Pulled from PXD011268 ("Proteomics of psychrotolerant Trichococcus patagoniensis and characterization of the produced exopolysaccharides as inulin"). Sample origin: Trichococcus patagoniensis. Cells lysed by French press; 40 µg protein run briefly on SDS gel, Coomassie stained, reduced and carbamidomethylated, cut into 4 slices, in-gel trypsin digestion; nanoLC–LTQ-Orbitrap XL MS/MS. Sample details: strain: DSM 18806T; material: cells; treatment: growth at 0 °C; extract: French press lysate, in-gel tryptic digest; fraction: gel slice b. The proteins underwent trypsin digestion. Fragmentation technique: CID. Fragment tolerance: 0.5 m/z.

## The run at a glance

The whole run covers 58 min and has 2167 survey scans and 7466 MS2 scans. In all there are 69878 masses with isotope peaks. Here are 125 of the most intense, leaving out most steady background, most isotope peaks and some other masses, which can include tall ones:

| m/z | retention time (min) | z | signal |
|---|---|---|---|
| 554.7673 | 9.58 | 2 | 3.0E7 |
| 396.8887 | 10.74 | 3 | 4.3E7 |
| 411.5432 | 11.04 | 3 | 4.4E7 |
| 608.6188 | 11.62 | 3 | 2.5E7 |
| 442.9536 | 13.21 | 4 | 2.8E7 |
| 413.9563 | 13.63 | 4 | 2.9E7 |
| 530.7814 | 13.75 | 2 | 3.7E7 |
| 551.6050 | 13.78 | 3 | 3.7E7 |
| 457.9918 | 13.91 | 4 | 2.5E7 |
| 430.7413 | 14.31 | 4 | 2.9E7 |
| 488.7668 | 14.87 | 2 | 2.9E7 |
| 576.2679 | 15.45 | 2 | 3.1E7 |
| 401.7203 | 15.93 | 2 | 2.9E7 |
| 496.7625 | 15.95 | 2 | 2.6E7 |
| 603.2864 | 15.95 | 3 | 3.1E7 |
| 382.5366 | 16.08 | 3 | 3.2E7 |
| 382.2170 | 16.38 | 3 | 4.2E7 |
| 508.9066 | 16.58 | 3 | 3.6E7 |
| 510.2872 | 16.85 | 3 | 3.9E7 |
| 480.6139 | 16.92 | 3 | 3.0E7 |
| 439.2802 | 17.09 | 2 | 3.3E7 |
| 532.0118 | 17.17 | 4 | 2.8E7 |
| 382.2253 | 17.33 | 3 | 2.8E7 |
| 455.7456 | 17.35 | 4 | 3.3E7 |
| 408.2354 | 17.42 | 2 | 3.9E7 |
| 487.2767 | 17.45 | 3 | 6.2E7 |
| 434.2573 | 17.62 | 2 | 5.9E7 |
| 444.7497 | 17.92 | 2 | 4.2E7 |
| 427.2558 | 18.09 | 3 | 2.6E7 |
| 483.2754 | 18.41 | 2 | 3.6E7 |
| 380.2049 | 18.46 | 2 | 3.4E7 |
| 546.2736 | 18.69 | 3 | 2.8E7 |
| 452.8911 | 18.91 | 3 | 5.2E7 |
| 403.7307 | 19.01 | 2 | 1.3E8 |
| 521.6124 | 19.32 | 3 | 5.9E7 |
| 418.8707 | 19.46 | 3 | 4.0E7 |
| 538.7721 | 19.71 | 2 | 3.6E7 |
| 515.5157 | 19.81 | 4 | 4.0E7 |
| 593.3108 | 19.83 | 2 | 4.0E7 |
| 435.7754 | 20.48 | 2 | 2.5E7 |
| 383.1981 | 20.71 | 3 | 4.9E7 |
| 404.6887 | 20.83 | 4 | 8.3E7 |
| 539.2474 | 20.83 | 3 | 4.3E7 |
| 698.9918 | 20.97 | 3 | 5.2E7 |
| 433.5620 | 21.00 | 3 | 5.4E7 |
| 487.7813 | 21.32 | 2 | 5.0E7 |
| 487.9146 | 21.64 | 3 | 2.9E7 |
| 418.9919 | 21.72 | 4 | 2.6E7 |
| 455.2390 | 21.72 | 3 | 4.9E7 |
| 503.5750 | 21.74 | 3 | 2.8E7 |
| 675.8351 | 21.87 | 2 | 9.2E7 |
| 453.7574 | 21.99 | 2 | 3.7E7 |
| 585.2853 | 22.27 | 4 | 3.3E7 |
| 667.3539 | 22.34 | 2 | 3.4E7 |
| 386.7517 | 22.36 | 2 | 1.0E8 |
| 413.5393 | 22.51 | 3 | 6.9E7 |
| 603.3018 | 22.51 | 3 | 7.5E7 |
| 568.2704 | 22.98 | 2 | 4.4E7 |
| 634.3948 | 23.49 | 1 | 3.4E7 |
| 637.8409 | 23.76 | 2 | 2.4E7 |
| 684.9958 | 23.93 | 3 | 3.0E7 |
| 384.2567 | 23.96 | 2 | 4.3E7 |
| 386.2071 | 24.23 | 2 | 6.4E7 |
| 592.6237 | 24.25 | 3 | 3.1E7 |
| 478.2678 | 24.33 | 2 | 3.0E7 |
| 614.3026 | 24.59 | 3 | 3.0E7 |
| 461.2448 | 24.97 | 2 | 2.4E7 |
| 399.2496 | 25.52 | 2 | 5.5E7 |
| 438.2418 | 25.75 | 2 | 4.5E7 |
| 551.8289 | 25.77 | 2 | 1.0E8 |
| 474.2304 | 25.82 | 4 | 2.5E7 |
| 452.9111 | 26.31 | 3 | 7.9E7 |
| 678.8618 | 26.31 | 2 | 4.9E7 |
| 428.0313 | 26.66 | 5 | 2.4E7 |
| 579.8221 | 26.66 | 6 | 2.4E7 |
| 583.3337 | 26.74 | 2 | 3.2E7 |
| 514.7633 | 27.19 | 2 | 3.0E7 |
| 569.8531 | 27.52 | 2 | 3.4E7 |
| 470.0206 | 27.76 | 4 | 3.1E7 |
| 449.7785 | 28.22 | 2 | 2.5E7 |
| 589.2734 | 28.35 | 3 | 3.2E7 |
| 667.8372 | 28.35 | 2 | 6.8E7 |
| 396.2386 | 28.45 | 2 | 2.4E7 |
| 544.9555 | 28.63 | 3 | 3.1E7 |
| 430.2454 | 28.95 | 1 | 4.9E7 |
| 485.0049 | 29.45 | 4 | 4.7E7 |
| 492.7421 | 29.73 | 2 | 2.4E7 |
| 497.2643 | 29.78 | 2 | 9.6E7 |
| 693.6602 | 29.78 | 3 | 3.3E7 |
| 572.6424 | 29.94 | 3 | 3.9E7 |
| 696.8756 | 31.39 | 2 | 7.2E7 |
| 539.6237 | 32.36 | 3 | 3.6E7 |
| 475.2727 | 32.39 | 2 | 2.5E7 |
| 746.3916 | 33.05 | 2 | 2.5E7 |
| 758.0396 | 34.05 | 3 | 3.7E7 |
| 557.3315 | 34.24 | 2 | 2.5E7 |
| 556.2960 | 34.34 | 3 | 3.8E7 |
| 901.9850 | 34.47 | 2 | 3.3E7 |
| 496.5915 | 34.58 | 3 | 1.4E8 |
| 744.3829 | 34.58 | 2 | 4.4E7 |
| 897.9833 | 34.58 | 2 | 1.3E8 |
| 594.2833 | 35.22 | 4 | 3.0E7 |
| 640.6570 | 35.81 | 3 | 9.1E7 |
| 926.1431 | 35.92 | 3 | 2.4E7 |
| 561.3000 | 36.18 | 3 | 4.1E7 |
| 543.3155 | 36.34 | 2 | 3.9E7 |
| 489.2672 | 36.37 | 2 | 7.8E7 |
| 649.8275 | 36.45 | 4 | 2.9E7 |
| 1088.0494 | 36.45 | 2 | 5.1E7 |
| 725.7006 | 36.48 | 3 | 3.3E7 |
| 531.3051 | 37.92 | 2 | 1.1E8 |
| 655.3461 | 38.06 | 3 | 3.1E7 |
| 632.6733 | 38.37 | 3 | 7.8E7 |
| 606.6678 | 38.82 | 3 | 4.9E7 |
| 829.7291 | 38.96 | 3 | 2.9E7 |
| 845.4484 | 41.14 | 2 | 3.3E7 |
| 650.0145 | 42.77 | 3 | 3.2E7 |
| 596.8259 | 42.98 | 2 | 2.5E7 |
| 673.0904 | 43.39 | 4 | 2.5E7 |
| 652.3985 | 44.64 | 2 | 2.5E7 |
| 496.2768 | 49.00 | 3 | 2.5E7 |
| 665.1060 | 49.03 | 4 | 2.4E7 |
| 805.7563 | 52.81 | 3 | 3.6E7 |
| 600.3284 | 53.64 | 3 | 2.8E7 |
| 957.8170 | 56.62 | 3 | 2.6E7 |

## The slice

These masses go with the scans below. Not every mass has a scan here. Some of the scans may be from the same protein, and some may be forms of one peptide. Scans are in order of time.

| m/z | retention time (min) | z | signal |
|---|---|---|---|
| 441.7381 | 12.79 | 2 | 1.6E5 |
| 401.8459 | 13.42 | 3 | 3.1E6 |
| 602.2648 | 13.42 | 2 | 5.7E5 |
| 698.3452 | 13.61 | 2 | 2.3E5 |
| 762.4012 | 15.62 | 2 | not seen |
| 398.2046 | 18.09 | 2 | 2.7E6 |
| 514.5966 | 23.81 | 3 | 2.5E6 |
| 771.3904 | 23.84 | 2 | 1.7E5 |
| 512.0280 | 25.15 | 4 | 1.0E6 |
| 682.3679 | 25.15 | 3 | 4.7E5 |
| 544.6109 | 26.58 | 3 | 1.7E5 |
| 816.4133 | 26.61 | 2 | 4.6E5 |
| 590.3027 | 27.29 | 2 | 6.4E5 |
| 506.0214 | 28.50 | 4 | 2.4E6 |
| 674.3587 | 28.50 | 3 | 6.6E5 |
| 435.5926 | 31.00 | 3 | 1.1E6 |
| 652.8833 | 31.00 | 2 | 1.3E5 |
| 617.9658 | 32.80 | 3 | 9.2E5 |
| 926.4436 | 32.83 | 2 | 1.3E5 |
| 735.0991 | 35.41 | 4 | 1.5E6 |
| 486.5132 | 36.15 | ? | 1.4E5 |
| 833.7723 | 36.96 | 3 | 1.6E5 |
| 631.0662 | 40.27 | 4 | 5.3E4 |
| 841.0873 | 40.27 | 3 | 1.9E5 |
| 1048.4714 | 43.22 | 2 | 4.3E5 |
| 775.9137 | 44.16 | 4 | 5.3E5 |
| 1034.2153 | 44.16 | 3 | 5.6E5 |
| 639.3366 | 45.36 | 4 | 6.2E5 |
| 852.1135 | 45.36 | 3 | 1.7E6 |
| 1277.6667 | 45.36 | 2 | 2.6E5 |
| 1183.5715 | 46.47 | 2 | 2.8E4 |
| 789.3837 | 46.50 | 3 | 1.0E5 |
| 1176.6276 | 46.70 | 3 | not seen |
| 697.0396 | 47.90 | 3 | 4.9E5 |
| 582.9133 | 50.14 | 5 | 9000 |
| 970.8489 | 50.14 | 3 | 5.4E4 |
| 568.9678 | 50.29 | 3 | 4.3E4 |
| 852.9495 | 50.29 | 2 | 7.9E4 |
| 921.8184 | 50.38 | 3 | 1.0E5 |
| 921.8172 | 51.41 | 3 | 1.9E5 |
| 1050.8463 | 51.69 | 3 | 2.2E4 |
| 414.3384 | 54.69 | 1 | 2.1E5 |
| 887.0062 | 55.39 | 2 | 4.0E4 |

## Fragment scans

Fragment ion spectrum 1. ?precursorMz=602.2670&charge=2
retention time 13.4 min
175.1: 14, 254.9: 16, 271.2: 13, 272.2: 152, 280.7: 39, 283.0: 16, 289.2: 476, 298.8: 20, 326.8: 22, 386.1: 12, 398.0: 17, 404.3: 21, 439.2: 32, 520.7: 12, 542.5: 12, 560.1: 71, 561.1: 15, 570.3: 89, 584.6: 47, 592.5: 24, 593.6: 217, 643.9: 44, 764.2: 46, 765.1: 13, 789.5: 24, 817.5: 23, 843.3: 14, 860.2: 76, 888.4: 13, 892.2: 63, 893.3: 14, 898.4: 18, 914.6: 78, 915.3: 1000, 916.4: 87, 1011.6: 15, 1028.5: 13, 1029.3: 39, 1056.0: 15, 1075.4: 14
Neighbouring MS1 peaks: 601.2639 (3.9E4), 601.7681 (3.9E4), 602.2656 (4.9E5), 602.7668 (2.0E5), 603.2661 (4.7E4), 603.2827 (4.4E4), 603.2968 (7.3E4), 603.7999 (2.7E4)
What each peak is: 289.2 (y2) | 560.1 (y4) | 280.7 (y4^2) | 439.2 (y7^2) | 326.8 (b2) | 643.9 (b5) | 915.3 (b7) | 1029.3 (b8) | 860.2 (y7-NH3) | 561.1 (y4 isotope) | 916.4 (b7 isotope)
Match: YYAMDRDNR
How sure: almost certain
Competing matches: none found
Protein: 2,3-bisphosphoglycerate-independent phosphoglycerate mutase (gpmI, A0A2T5IN72)

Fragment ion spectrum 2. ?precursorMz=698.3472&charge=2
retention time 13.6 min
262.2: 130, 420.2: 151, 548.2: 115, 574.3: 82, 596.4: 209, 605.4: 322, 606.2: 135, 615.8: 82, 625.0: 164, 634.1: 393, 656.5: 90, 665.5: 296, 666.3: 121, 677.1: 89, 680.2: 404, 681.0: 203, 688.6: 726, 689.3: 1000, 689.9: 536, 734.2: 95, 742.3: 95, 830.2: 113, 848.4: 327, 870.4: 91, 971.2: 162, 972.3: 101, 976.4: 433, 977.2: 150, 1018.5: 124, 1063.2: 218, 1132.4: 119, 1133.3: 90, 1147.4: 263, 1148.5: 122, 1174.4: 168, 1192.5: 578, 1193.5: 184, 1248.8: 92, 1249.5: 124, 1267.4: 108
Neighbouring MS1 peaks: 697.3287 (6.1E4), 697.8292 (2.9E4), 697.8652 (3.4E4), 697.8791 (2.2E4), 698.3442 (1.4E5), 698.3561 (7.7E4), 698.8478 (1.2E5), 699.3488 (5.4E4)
What each peak is: 420.2 (y4) | 548.2 (y5) | 1018.5 (y9) | 634.1 (y11^2) | 848.4 (b7) | 976.4 (b8) | 1192.5 (b10) | 1249.5 (b11) | 574.3 (y10-H2O^2) | 689.3 (p-H2O^2) | 977.2 (b8 isotope) | 1193.5 (b10 isotope)
Match: ETFRQSVQSEGK
How sure: almost certain
Competing matches: none found
Protein: Elongation factor G (fusA, A0A2T5IP98)

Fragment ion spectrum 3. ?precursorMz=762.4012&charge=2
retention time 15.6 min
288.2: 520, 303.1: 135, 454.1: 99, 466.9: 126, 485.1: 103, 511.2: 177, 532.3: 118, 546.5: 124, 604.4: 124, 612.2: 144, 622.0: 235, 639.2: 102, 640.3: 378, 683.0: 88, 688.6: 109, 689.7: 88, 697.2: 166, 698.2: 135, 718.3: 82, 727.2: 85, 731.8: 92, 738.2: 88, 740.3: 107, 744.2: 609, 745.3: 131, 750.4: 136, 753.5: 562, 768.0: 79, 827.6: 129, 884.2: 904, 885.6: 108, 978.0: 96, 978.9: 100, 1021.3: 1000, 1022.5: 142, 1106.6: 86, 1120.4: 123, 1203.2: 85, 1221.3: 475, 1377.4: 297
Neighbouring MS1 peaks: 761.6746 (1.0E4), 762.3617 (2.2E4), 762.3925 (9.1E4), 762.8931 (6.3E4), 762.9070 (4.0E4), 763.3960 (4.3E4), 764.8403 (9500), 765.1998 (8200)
What each peak is: 303.1 (y3) | 884.2 (y10) | 1021.3 (y11) | 511.2 (y11^2) | 1120.4 (y12) | 604.4 (y13^2) | 640.3 (b7) | 697.2 (b8) | 768.0 (b9) | 1106.6 (b13) | 1221.3 (b14) | 1377.4 (b16) | 738.2 (y8-H2O) | 485.1 (b6-H2O) | 622.0 (b7-H2O) | 612.2 (a7) | 753.5 (p-H2O^2) | 1022.5 (y11 isotope)
Match: AGTSSVHGAPIGADGVK
How sure: almost certain
Competing matches: none found
Protein: Transketolase (C8U37_11147, A0A2T5IJH5)

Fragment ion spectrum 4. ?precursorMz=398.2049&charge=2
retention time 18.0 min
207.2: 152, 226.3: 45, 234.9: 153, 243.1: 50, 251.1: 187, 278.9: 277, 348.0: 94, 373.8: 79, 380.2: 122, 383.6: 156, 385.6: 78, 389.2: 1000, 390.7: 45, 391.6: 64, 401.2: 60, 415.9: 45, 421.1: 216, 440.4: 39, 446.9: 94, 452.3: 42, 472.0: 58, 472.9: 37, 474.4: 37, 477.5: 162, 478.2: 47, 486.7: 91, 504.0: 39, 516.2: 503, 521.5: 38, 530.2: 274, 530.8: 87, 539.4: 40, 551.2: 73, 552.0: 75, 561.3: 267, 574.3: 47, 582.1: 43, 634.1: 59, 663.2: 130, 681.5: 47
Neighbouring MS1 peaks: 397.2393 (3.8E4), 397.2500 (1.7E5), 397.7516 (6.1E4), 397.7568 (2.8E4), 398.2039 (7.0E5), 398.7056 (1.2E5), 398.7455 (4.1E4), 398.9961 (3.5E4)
What each peak is: no assignments
Match: unassigned

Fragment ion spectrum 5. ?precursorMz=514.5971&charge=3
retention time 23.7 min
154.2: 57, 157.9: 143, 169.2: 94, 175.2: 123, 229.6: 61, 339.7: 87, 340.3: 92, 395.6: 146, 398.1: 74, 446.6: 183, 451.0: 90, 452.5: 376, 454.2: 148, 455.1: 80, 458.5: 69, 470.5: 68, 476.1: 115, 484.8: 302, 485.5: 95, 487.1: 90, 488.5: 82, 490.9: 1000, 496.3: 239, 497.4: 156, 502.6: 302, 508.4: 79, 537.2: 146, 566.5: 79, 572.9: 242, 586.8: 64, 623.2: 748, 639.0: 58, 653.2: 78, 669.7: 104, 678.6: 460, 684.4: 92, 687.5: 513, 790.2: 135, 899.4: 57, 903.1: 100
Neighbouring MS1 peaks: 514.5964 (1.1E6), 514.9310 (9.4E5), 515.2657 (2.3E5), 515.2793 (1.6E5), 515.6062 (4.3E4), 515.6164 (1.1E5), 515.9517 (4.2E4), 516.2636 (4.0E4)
What each peak is: 175.2 (y1) | 566.5 (y4) | 653.2 (y5) | 790.2 (y6) | 452.5 (y7^2) | 339.7 (y8^3) | 572.9 (y10^2) | 623.2 (y11^2) | 687.5 (y12^2) | 490.9 (y13^3) | 169.2 (b2) | 398.1 (b4) | 684.4 (b13^2) | 537.2 (y9^2 or b11-H2O^2)
Match: APQTAGIIHSDFER
How sure: almost certain
Competing matches: none found
Protein: Ribosome-binding ATPase YchF (ychF, A0A2T5IIE0)

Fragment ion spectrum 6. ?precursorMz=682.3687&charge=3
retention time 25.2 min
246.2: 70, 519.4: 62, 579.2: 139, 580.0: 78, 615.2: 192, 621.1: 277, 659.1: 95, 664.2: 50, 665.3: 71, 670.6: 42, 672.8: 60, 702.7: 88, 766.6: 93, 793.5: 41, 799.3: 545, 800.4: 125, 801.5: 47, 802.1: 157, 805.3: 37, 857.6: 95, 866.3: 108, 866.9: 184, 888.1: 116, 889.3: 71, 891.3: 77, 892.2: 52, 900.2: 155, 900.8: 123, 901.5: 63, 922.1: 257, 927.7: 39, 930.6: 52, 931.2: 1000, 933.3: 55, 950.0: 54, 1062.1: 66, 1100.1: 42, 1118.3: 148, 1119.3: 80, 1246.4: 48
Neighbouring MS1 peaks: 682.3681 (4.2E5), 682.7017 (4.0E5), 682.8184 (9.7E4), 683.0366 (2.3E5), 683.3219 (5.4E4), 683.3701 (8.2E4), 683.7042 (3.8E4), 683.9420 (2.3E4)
What each peak is: 246.2 (y2) | 799.3 (y7) | 579.2 (y10^2) | 702.7 (y12^2) | 766.6 (y13^2) | 802.1 (y14^2) | 866.9 (y15^2) | 931.2 (y16^2) | 621.1 (y16^3) | 888.1 (b8) | 1118.3 (b10) | 1246.4 (b11) | 900.2 (b16^2) | 950.0 (b17^2) | 891.3 (b16-H2O^2) | 857.6 (y15-H2O^2 or y15-NH3^2) | 922.1 (y16-H2O^2 or y16-NH3^2) | 800.4 (y7 isotope) | 889.3 (b8 isotope) | 1119.3 (b10 isotope)
Match: AIEEAKMDTEKPTLIEVK
How sure: almost certain
Competing matches: none found
Protein: Transketolase (C8U37_11147, A0A2T5IJH5)

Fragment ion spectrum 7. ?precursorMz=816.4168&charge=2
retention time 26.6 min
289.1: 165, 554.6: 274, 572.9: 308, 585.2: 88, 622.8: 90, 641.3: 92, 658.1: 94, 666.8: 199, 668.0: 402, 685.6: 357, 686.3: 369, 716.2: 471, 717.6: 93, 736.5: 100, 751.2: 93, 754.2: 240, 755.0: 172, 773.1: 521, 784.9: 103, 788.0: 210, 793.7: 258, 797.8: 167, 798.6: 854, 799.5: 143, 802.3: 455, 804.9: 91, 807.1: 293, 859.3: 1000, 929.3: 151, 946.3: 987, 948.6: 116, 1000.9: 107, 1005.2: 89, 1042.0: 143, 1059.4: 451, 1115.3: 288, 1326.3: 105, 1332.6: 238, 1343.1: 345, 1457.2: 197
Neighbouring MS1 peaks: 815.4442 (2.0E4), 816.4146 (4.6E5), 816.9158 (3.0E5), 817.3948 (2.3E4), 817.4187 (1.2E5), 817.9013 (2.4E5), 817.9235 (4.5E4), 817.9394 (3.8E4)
What each peak is: 289.1 (y2) | 802.3 (y7) | 859.3 (y8) | 946.3 (y9) | 1059.4 (y10) | 1332.6 (y12) | 666.8 (y12^2) | 716.2 (y13^2) | 686.3 (b6) | 1115.3 (b11) | 929.3 (y9-NH3) | 807.1 (p-H2O^2)
Match: TVVC(+57.02)IISGGNNDINR
How sure: almost certain
Competing matches: none found
Protein: L-threonine dehydratase (ilvA, A0A2T5IKX1)

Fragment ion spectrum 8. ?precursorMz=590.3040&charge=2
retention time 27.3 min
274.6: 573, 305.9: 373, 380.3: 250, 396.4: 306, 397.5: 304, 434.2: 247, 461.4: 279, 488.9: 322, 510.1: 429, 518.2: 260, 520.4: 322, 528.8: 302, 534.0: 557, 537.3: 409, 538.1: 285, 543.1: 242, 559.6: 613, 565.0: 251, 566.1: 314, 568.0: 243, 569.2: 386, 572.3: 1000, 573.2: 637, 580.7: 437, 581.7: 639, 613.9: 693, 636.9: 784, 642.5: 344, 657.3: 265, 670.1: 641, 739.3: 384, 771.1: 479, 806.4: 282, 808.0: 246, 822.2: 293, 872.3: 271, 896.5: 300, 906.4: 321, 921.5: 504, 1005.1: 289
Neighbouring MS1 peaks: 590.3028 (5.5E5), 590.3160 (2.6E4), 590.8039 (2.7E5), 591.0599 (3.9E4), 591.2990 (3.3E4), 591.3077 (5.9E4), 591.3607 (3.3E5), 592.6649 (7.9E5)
What each peak is: 906.4 (b8) | 1005.1 (b9) | 510.1 (y4 or b5) | 670.1 (y5 or b6)
Match: (-17.03)-QVDAIC(+57.02)HVVR
How sure: almost certain
Competing matches: none found
Protein: Ribosome-binding ATPase YchF (ychF, A0A2T5IIE0)

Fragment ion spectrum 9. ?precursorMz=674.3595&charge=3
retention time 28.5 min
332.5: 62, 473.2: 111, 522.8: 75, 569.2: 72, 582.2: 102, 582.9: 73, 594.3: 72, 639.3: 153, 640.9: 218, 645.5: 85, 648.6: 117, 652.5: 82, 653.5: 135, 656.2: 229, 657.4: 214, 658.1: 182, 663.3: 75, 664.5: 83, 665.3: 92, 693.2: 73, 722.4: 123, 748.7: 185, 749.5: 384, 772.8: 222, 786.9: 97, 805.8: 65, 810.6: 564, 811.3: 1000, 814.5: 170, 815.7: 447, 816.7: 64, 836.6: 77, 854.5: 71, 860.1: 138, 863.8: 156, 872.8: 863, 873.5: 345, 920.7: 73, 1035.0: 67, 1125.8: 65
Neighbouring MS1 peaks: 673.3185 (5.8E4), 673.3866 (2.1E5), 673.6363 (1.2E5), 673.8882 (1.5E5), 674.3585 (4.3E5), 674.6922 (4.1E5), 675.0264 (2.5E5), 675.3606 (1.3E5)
What each peak is: 473.2 (y4) | 658.1 (y11^2) | 722.4 (y12^2) | 786.9 (y13^2) | 815.7 (y14^2) | 872.8 (y15^2) | 920.7 (y16-H2O^2) | 645.5 (b11-H2O^2)
Match: YLDGEEITKEELKQGIR
How sure: highly likely
Competing matches: none found
Protein: Elongation factor G (fusA, A0A2T5IP98)

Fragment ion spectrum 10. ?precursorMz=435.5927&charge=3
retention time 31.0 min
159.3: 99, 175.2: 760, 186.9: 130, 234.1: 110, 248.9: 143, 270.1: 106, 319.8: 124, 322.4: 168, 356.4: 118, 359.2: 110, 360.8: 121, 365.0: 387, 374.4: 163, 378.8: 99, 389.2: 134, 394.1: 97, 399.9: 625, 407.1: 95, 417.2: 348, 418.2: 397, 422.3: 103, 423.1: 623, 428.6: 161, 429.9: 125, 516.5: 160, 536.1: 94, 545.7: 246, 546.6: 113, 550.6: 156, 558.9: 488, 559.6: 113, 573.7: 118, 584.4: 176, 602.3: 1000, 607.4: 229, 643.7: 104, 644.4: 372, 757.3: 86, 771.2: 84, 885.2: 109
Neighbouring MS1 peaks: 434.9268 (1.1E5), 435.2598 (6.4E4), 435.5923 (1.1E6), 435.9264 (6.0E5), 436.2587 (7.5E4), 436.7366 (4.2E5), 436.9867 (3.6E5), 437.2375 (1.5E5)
What each peak is: 234.1 (y2) | 418.2 (y4) | 558.9 (y10^2) | 602.3 (y11^2) | 186.9 (b2) | 644.4 (b6) | 757.3 (b7)
Match: VSSKEIIQALSK picked at isotope +2
How sure: highly likely
Competing matches: none found
Protein: Transketolase (C8U37_11147, A0A2T5IJH5)

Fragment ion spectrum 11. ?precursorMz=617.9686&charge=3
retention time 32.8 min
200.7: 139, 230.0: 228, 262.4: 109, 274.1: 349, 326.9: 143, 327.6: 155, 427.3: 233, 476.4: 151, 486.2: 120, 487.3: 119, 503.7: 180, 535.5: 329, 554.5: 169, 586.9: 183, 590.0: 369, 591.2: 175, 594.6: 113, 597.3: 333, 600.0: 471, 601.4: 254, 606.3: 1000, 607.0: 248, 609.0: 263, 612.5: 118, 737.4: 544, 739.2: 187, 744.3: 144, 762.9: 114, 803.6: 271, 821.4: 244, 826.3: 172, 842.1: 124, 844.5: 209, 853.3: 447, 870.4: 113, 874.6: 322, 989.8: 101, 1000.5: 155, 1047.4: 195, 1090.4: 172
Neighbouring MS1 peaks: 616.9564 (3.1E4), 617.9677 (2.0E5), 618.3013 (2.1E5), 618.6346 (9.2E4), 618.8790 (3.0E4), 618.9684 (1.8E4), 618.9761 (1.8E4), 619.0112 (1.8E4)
What each peak is: 870.4 (b8) | 486.2 (y4-H2O) | 590.0 (y10-H2O^2)
Match: FHAENGTLESYVEEVK
How sure: highly likely
Competing matches: none found
Protein: asparagine synthase (glutamine-hydrolyzing) (C8U37_106129, A0A2T5IMF6)

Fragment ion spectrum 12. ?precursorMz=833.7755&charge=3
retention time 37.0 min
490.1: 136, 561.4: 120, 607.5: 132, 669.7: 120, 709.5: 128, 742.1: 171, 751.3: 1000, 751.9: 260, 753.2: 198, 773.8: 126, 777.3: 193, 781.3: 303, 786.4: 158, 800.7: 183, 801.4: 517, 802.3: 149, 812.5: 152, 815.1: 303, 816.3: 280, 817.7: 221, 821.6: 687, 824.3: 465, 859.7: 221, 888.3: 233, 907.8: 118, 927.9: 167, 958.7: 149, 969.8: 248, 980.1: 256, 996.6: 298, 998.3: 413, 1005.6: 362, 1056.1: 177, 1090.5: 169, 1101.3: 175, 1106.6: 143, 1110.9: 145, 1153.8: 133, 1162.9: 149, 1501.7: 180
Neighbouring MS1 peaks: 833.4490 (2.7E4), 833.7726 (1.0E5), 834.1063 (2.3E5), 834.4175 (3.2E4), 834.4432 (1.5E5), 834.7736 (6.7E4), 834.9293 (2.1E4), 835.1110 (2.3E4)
What each peak is: 490.1 (y4) | 561.4 (y5) | 781.3 (y7) | 1501.7 (y13) | 751.3 (y13^2) | 958.7 (y17^2) | 753.2 (y20^3) | 815.1 (y22^3) | 998.3 (b10) | 786.4 (b15^2) | 888.3 (b17^2) | 969.8 (b18^2) | 1005.6 (b19^2) | 1106.6 (b21^2) | 1162.9 (b22^2) | 996.6 (b19-H2O^2) | 1056.1 (b20^2 or y19-H2O^2)
Match: GNAQIVKSSIPLSEM(+15.99)FGYATTLR
How sure: highly likely
Competing matches: none found
Protein: Elongation factor G (fusA, A0A2T5IP98)

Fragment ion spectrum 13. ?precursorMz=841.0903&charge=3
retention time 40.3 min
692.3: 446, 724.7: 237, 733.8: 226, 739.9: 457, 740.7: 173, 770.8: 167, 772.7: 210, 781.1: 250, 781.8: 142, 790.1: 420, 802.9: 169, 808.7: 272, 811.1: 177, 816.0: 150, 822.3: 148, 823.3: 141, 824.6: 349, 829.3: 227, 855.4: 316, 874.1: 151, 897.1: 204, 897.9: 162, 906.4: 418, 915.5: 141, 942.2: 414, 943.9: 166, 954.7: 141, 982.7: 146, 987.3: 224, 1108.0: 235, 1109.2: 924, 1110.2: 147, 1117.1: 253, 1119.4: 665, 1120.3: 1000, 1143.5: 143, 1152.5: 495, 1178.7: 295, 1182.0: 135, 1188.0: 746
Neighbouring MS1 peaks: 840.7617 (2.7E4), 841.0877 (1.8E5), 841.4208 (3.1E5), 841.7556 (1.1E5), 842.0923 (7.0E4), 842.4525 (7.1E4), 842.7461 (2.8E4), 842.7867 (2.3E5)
What each peak is: 692.3 (y7) | 855.4 (y8) | 942.2 (y9) | 781.1 (y14^2) | 824.6 (y15^2) | 874.1 (y16^2) | 822.3 (y22^3) | 733.8 (b13^2) | 943.9 (b17^2) | 987.3 (b18^2) | 1117.1 (b20^2) | 1152.5 (b21^2) | 1188.0 (b22^2) | 915.5 (b16^2 or y17-H2O^2)
Match: GFIRAETVSYNDLLSYGSMQAAK
How sure: almost certain
Competing matches: none found
Protein: Ribosome-binding ATPase YchF (ychF, A0A2T5IIE0)

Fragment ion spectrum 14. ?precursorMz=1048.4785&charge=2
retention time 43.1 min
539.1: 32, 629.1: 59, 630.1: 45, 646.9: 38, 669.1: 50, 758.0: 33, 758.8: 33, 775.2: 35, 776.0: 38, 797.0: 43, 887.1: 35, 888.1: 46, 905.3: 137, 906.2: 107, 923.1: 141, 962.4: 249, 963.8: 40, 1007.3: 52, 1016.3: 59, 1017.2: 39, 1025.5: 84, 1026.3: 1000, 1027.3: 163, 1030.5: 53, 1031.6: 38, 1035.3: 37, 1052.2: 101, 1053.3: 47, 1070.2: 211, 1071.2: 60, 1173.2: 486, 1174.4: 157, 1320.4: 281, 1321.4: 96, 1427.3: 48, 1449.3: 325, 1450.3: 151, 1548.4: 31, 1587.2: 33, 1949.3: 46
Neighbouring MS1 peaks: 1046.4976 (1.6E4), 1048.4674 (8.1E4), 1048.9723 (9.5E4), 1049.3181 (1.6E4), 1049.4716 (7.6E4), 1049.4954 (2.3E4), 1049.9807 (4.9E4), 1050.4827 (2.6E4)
What each peak is: 669.1 (y6) | 1026.3 (y9) | 1173.2 (y10) | 1320.4 (y11) | 1449.3 (y12) | 1548.4 (y13) | 962.4 (y16^2) | 646.9 (b6) | 776.0 (b7) | 923.1 (b8) | 1070.2 (b9) | 1427.3 (b12) | 1587.2 (b13) | 629.1 (b6-H2O) | 758.0 (b7-H2O) | 905.3 (b8-H2O) | 1052.2 (b9-H2O) | 1027.3 (y9 isotope) | 1071.2 (b9 isotope) | 1174.4 (y10 isotope) | 1321.4 (y11 isotope) | 1450.3 (y12 isotope)
Match: TATC(+57.02)NVEFFPM(+15.99)LC(+57.02)GSAFK
How sure: highly likely
Competing matches: none found
Protein: Elongation factor G (fusA, A0A2T5IP98)

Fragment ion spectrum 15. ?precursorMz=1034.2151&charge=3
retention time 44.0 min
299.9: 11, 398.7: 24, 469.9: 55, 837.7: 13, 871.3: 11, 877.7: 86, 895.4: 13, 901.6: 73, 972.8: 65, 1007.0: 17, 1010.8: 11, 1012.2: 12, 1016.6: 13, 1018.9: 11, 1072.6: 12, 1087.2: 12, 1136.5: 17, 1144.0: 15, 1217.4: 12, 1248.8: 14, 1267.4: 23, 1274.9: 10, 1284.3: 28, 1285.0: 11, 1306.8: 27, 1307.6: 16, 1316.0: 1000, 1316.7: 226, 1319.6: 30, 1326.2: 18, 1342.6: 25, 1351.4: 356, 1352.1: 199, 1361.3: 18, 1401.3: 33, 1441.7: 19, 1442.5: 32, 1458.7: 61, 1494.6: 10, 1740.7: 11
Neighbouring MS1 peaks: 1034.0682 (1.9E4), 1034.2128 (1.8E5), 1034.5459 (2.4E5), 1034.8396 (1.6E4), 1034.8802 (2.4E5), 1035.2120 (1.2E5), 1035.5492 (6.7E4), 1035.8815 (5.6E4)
What each peak is: 1267.4 (y23^2) | 1316.0 (y24^2) | 877.7 (y24^3) | 1351.4 (y25^2) | 901.6 (y25^3) | 1401.3 (y26^2) | 1458.7 (y27^2) | 1442.5 (b27^2) | 1342.6 (y25-H2O^2)
Match: LADVAPTM(+15.99)LDLLNVEKPAEM(+15.99)TGESLIVKA
How sure: highly likely
Competing matches: none found
Protein: 2,3-bisphosphoglycerate-independent phosphoglycerate mutase (gpmI, A0A2T5IN72)

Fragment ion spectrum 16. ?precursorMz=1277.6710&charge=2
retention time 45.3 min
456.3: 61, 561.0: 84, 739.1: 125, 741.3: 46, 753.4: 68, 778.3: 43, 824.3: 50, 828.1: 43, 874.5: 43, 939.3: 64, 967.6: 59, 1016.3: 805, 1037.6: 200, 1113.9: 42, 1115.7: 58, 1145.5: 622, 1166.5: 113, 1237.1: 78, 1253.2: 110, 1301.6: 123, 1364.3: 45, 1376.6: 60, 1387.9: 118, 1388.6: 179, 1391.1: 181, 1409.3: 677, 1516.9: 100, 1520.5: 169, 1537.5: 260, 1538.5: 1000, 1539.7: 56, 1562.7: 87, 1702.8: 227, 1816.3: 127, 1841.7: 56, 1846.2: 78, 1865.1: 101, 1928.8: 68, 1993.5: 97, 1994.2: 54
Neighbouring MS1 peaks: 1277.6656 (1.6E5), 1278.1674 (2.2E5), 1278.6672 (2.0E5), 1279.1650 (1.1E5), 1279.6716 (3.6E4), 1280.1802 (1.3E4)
What each peak is: 561.0 (y4) | 1016.3 (y8) | 1145.5 (y9) | 1301.6 (y11) | 1388.6 (y12) | 1702.8 (y15) | 1928.8 (y17) | 1113.9 (y21^2) | 456.3 (b5) | 739.1 (b8) | 967.6 (b10) | 1166.5 (b12) | 1409.3 (b15) | 1538.5 (b16) | 1520.5 (b16-H2O) | 824.3 (a9) | 939.3 (a10)
Match: VLDGAVALLDAQSGVEPQTETVWR
How sure: almost certain
Competing matches: none found
Protein: Elongation factor G (fusA, A0A2T5IP98)

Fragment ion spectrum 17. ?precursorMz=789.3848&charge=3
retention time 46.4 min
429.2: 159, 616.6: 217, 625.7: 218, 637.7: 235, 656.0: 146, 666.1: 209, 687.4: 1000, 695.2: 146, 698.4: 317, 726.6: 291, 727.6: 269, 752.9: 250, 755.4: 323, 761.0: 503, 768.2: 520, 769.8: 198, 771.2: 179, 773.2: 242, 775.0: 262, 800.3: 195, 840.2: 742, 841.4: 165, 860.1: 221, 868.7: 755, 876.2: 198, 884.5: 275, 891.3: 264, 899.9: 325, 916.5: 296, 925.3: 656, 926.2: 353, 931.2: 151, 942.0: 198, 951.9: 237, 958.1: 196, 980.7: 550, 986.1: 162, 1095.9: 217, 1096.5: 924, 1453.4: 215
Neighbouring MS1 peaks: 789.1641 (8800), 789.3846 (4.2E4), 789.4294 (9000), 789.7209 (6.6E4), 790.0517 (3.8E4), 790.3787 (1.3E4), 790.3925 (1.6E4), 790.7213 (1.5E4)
What each peak is: 687.4 (y6) | 800.3 (y7) | 752.9 (b6) | 951.9 (b8) | 1453.4 (b13) | 840.2 (b15^2) | 868.7 (b16^2) | 925.3 (b17^2) | 1096.5 (b20^2) | 980.7 (b18-H2O^2)
Match: M(+15.99)FNETNQAADLSDILGIENVR
How sure: highly likely
Competing matches: none found
Protein: asparagine synthase (glutamine-hydrolyzing) (C8U37_106129, A0A2T5IMF6)

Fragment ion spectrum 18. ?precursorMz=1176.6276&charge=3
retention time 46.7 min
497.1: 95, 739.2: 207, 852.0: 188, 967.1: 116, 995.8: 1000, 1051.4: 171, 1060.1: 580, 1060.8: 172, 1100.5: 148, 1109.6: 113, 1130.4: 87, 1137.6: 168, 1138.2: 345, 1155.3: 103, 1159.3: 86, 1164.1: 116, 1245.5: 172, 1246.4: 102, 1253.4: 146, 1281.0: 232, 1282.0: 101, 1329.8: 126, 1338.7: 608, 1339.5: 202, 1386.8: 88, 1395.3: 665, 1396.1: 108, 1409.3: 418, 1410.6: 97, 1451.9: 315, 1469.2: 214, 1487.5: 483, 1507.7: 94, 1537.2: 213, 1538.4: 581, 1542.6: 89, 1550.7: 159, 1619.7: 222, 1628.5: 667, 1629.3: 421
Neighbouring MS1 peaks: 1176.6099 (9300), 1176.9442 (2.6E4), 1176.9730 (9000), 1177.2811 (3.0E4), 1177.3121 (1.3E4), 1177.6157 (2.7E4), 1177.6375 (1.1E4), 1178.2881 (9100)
Compared with scan 16, the neutral mass is about 973.53 Da heavier. Recurring here: that scan's b8, b15 and b16.
What each peak is: 995.8 (y17^2) | 1060.1 (y18^2) | 1109.6 (y19^2) | 1138.2 (y20^2) | 1245.5 (y22^2) | 1281.0 (y23^2) | 1338.7 (y24^2) | 1395.3 (y25^2) | 1451.9 (y26^2) | 1487.5 (y27^2) | 1537.2 (y28^2) | 739.2 (b8) | 967.1 (b10) | 1253.4 (b13) | 1409.3 (b15) | 1538.4 (b16) | 1469.2 (b28^2) | 1550.7 (b29^2) | 1628.5 (b31^2) | 1130.4 (y10-H2O) | 1100.5 (y19-H2O^2) | 1619.7 (b31-H2O^2) | 1051.4 (y18-NH3^2 or y18-H2O^2)
Match: VLDGAVALLDAQSGVEPQTETVWRQATTYGVPR
How sure: highly likely
Competing matches: none found
Protein: Elongation factor G (fusA, A0A2T5IP98)

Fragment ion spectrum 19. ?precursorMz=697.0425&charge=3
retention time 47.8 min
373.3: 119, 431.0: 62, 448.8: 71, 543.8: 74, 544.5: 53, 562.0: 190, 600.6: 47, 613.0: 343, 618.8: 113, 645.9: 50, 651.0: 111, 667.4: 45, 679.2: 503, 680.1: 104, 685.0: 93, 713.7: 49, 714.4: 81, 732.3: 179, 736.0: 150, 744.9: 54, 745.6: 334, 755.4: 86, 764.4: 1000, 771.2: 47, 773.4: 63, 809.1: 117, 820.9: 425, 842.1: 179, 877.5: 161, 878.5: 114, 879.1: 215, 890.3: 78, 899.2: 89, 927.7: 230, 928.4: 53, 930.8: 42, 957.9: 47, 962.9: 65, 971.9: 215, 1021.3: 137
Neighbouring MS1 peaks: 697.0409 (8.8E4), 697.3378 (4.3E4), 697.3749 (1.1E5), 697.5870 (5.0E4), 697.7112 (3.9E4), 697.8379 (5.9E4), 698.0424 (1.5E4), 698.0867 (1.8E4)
What each peak is: 651.0 (y11^2) | 679.2 (y12^2) | 736.0 (y13^2) | 764.4 (y14^2) | 820.9 (y15^2) | 877.5 (y16^2) | 927.7 (y17^2) | 562.0 (b5) | 732.3 (b7) | 890.3 (b9) | 957.9 (b18^2) | 755.4 (y14-H2O^2) | 431.0 (b4-H2O) | 714.4 (b7-H2O)
Match: AYTLLGLGTYFTAGEKEVR
How sure: almost certain
Competing matches: none found
Protein: Ribosome-binding ATPase YchF (ychF, A0A2T5IIE0)

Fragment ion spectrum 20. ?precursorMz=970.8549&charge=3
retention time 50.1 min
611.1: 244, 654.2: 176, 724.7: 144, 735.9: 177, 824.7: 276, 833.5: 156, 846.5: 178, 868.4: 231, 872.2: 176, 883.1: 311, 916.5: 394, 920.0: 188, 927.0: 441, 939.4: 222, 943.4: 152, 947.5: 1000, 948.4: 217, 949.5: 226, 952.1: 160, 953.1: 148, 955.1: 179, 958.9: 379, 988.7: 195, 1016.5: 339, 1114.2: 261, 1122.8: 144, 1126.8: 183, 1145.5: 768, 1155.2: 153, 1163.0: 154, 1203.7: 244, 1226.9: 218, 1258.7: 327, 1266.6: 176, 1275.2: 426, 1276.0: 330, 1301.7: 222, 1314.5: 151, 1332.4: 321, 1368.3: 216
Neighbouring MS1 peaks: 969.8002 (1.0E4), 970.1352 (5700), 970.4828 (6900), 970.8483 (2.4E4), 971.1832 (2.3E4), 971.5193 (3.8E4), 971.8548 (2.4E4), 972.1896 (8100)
Relative to scan 16, this peptide measures about 356.22 Da heavier. Shared peaks include that scan's y8, y9, y11 and y21^2.
What each peak is: 1016.5 (y8) | 1145.5 (y9) | 1301.7 (y11) | 1114.2 (y21^2)
Match: SLRVLDGAVALLDAQSGVEPQTETVWR
How sure: highly likely
Competing matches: none found
Protein: Elongation factor G (fusA, A0A2T5IP98)

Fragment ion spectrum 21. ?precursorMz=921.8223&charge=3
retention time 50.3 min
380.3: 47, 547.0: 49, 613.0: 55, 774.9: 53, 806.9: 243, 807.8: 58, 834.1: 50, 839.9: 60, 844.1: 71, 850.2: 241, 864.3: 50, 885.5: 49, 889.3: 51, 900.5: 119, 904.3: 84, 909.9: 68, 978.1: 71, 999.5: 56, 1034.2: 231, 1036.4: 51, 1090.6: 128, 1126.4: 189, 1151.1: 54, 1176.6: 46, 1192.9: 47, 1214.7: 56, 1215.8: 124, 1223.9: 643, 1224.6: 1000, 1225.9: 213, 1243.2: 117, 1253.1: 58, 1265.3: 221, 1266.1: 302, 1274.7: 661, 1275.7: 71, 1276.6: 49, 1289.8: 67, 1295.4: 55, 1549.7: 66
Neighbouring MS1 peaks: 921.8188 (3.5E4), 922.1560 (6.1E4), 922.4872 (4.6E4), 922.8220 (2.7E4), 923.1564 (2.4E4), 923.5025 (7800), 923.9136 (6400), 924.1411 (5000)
What each peak is: 806.9 (y14^2) | 864.3 (y15^2) | 1034.2 (y18^2) | 1090.6 (y19^2) | 1126.4 (y20^2) | 1274.7 (y23^2) | 850.2 (y23^3) | 999.5 (b18^2) | 1223.9 (y22^2 or b22^2) | 1266.1 (y23-H2O^2 or y23-NH3^2)
Match: SKTPVAIIILDGFGWRNEM(+15.99)MGNAVK
How sure: about even
Competing matches: SKTPVAIIILDGFGWRNEMM(+15.99)GNAVK (about even)
Protein: 2,3-bisphosphoglycerate-independent phosphoglycerate mutase (gpmI, A0A2T5IN72)

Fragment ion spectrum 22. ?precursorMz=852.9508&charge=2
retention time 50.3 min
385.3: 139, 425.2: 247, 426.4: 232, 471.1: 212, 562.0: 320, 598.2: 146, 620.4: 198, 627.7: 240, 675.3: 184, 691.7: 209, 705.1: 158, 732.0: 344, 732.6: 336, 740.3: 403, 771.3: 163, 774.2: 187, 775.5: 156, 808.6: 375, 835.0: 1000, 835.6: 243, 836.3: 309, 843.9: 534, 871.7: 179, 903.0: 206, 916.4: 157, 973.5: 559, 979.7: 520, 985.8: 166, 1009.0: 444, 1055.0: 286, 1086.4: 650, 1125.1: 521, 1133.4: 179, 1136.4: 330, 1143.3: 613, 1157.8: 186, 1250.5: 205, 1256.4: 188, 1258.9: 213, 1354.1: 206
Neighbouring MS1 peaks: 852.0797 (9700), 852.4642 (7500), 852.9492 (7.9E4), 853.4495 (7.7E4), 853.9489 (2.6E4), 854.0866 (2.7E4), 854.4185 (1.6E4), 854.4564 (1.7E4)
What each peak is: 916.4 (y8) | 973.5 (y9) | 1086.4 (y10) | 1143.3 (y11) | 1256.4 (y12) | 562.0 (b5) | 732.0 (b7) | 771.3 (b8-H2O) | 843.9 (p-H2O^2)
Match: AYTLLGLGTYFTAGEK
How sure: highly likely
Competing matches: none found
Protein: Ribosome-binding ATPase YchF (ychF, A0A2T5IIE0)

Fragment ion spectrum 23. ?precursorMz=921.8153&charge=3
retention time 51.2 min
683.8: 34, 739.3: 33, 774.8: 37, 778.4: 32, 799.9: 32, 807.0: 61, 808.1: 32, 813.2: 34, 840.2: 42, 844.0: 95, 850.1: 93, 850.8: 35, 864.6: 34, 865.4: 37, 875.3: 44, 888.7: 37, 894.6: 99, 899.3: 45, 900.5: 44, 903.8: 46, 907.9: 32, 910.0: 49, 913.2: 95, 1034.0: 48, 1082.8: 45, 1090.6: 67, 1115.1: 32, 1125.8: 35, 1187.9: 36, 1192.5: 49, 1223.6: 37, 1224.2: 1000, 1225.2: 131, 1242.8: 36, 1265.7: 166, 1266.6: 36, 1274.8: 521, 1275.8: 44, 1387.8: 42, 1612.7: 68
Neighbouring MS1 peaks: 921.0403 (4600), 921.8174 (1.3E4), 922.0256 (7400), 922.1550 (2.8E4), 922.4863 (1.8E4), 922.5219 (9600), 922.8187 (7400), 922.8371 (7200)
What each peak is: 1612.7 (y14) | 807.0 (y14^2) | 864.6 (y15^2) | 1034.0 (y18^2) | 1090.6 (y19^2) | 1274.8 (y23^2) | 850.1 (y23^3) | 799.9 (b15^2) | 1265.7 (y23-H2O^2) | 1224.2 (y22^2 or b22^2)
Match: SKTPVAIIILDGFGWRNEM(+15.99)MGNAVK
How sure: about even
Competing matches: SKTPVAIIILDGFGWRNEMM(+15.99)GNAVK (about even)
Protein: 2,3-bisphosphoglycerate-independent phosphoglycerate mutase (gpmI, A0A2T5IN72)

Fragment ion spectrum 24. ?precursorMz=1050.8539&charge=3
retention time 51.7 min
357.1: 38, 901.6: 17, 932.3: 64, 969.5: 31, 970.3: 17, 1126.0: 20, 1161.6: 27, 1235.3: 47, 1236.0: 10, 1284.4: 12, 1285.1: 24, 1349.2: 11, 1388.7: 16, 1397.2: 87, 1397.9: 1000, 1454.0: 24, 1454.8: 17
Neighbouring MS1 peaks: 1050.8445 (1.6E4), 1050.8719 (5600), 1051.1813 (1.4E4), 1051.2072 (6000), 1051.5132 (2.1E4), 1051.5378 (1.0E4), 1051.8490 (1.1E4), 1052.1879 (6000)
What each peak is: 1126.0 (y22^2) | 1161.6 (y23^2) | 1285.1 (y25^2) | 1397.9 (y27^2) | 932.3 (y27^3) | 1454.0 (y28^2) | 357.1 (b3)
Match: NEIPEVFAGDIAAAVGLKDTTTGDTLC(+57.02)DEK
How sure: about even
Competing matches: none found
Protein: Elongation factor G (fusA, A0A2T5IP98), if the peptide is right

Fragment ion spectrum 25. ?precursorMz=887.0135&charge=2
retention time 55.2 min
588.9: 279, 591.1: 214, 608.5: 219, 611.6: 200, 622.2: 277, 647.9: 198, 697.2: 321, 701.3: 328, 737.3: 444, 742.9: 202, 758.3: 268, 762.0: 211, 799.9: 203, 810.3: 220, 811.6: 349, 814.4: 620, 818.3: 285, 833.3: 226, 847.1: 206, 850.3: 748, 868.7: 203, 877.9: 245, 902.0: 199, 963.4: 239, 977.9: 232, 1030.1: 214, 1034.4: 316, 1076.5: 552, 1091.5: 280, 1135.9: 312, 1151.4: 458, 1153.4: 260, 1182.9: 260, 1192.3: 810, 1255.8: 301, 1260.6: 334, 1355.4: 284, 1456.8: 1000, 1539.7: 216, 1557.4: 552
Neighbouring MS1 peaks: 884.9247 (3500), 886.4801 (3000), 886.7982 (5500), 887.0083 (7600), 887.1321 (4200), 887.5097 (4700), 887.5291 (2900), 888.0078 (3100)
What each peak is: 622.2 (y5) | 737.3 (y6) | 850.3 (y7) | 963.4 (y8) | 1076.5 (y9) | 1260.6 (y11) | 1456.8 (y13) | 697.2 (b7) | 810.3 (b8) | 1151.4 (b11) | 799.9 (b15^2) | 833.3 (y7-NH3) | 877.9 (p-H2O^2)
Match: SKTPVAIIILDGFGWR
How sure: almost certain
Competing matches: none found
Protein: 2,3-bisphosphoglycerate-independent phosphoglycerate mutase (gpmI, A0A2T5IN72)

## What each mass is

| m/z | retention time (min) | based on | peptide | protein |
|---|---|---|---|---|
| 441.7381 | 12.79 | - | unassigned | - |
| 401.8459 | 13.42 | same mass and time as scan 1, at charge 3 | YYAMDRDNR | gpmI |
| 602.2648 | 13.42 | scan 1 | YYAMDRDNR | gpmI |
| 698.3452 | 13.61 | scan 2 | ETFRQSVQSEGK | fusA |
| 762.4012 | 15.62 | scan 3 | AGTSSVHGAPIGADGVK | Transketolase (A0A2T5IJH5) |
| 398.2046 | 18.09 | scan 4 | unassigned | - |
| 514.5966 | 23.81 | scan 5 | APQTAGIIHSDFER | ychF |
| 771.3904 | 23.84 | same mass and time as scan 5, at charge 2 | APQTAGIIHSDFER | ychF |
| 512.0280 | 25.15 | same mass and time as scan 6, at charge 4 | AIEEAKMDTEKPTLIEVK | Transketolase (A0A2T5IJH5) |
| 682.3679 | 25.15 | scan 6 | AIEEAKMDTEKPTLIEVK | Transketolase (A0A2T5IJH5) |
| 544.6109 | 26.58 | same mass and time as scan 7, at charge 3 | TVVC(+57.02)IISGGNNDINR | ilvA |
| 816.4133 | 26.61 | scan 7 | TVVC(+57.02)IISGGNNDINR | ilvA |
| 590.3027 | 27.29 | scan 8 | (-17.03)-QVDAIC(+57.02)HVVR | ychF |
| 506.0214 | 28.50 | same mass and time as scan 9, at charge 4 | YLDGEEITKEELKQGIR | fusA |
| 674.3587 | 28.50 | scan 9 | YLDGEEITKEELKQGIR | fusA |
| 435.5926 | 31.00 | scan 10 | VSSKEIIQALSK picked at isotope +2 | Transketolase (A0A2T5IJH5) |
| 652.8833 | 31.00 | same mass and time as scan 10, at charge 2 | VSSKEIIQALSK picked at isotope +2 | Transketolase (A0A2T5IJH5) |
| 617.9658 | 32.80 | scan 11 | FHAENGTLESYVEEVK | asparagine synthase (glutamine-hydrolyzing) (A0A2T5IMF6) |
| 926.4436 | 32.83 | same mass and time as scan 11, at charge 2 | FHAENGTLESYVEEVK | asparagine synthase (glutamine-hydrolyzing) (A0A2T5IMF6) |
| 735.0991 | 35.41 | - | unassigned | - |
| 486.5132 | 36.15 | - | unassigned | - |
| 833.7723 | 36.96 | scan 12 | GNAQIVKSSIPLSEM(+15.99)FGYATTLR | fusA |
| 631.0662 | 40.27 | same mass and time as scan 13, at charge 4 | GFIRAETVSYNDLLSYGSMQAAK | ychF |
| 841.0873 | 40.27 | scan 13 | GFIRAETVSYNDLLSYGSMQAAK | ychF |
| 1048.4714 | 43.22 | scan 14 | TATC(+57.02)NVEFFPM(+15.99)LC(+57.02)GSAFK | fusA |
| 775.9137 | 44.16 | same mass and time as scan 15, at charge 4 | LADVAPTM(+15.99)LDLLNVEKPAEM(+15.99)TGESLIVKA | gpmI |
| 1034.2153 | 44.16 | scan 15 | LADVAPTM(+15.99)LDLLNVEKPAEM(+15.99)TGESLIVKA | gpmI |
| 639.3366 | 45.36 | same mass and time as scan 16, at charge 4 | VLDGAVALLDAQSGVEPQTETVWR | fusA |
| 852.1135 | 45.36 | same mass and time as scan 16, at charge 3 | VLDGAVALLDAQSGVEPQTETVWR | fusA |
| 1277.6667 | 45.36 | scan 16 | VLDGAVALLDAQSGVEPQTETVWR | fusA |
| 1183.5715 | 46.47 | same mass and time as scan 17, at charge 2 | M(+15.99)FNETNQAADLSDILGIENVR | asparagine synthase (glutamine-hydrolyzing) (A0A2T5IMF6) |
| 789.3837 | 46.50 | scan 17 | M(+15.99)FNETNQAADLSDILGIENVR | asparagine synthase (glutamine-hydrolyzing) (A0A2T5IMF6) |
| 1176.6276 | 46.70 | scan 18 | VLDGAVALLDAQSGVEPQTETVWRQATTYGVPR | fusA |
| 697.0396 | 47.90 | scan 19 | AYTLLGLGTYFTAGEKEVR | ychF |
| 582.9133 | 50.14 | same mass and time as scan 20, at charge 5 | SLRVLDGAVALLDAQSGVEPQTETVWR | fusA |
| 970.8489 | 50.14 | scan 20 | SLRVLDGAVALLDAQSGVEPQTETVWR | fusA |
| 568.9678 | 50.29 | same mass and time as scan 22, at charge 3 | AYTLLGLGTYFTAGEK | ychF |
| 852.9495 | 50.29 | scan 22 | AYTLLGLGTYFTAGEK | ychF |
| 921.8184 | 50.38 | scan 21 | SKTPVAIIILDGFGWRNEM(+15.99)MGNAVK (site uncertain) | gpmI |
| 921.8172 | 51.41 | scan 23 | SKTPVAIIILDGFGWRNEM(+15.99)MGNAVK (site uncertain) | gpmI |
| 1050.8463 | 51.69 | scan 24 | NEIPEVFAGDIAAAVGLKDTTTGDTLC(+57.02)DEK (uncertain) | fusA, if the peptide is right |
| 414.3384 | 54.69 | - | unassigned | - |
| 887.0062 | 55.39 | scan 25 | SKTPVAIIILDGFGWR | gpmI |

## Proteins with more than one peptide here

- Scans 1, 15, 21, 23 and 25: 4 peptides of 2,3-bisphosphoglycerate-independent phosphoglycerate mutase (gpmI, A0A2T5IN72). These scans cover residues 2-26, 186-194 and 482-510 of its 510 residues.
- Scans 2, 9, 12, 14, 16, 18 and 20: 7 peptides of Elongation factor G (fusA, A0A2T5IP98). These scans cover residues 96-131, 230-264, 484-495 and 637-659 of its 696 residues. Scan 24 may belong here too.
- Scans 3, 6 and 10: 3 peptides of Transketolase (C8U37_11147, A0A2T5IJH5). These scans cover residues 230-247, 257-273 and 358-369 of its 664 residues.
- Scans 5, 8, 13, 19 and 22: 5 peptides of Ribosome-binding ATPase YchF (ychF, A0A2T5IIE0). These scans cover residues 96-105, 276-294 and 304-340 of its 366 residues.
- Scans 11 and 17: 2 peptides of asparagine synthase (glutamine-hydrolyzing) (C8U37_106129, A0A2T5IMF6). These scans cover residues 227-242 and 292-312 of its 625 residues.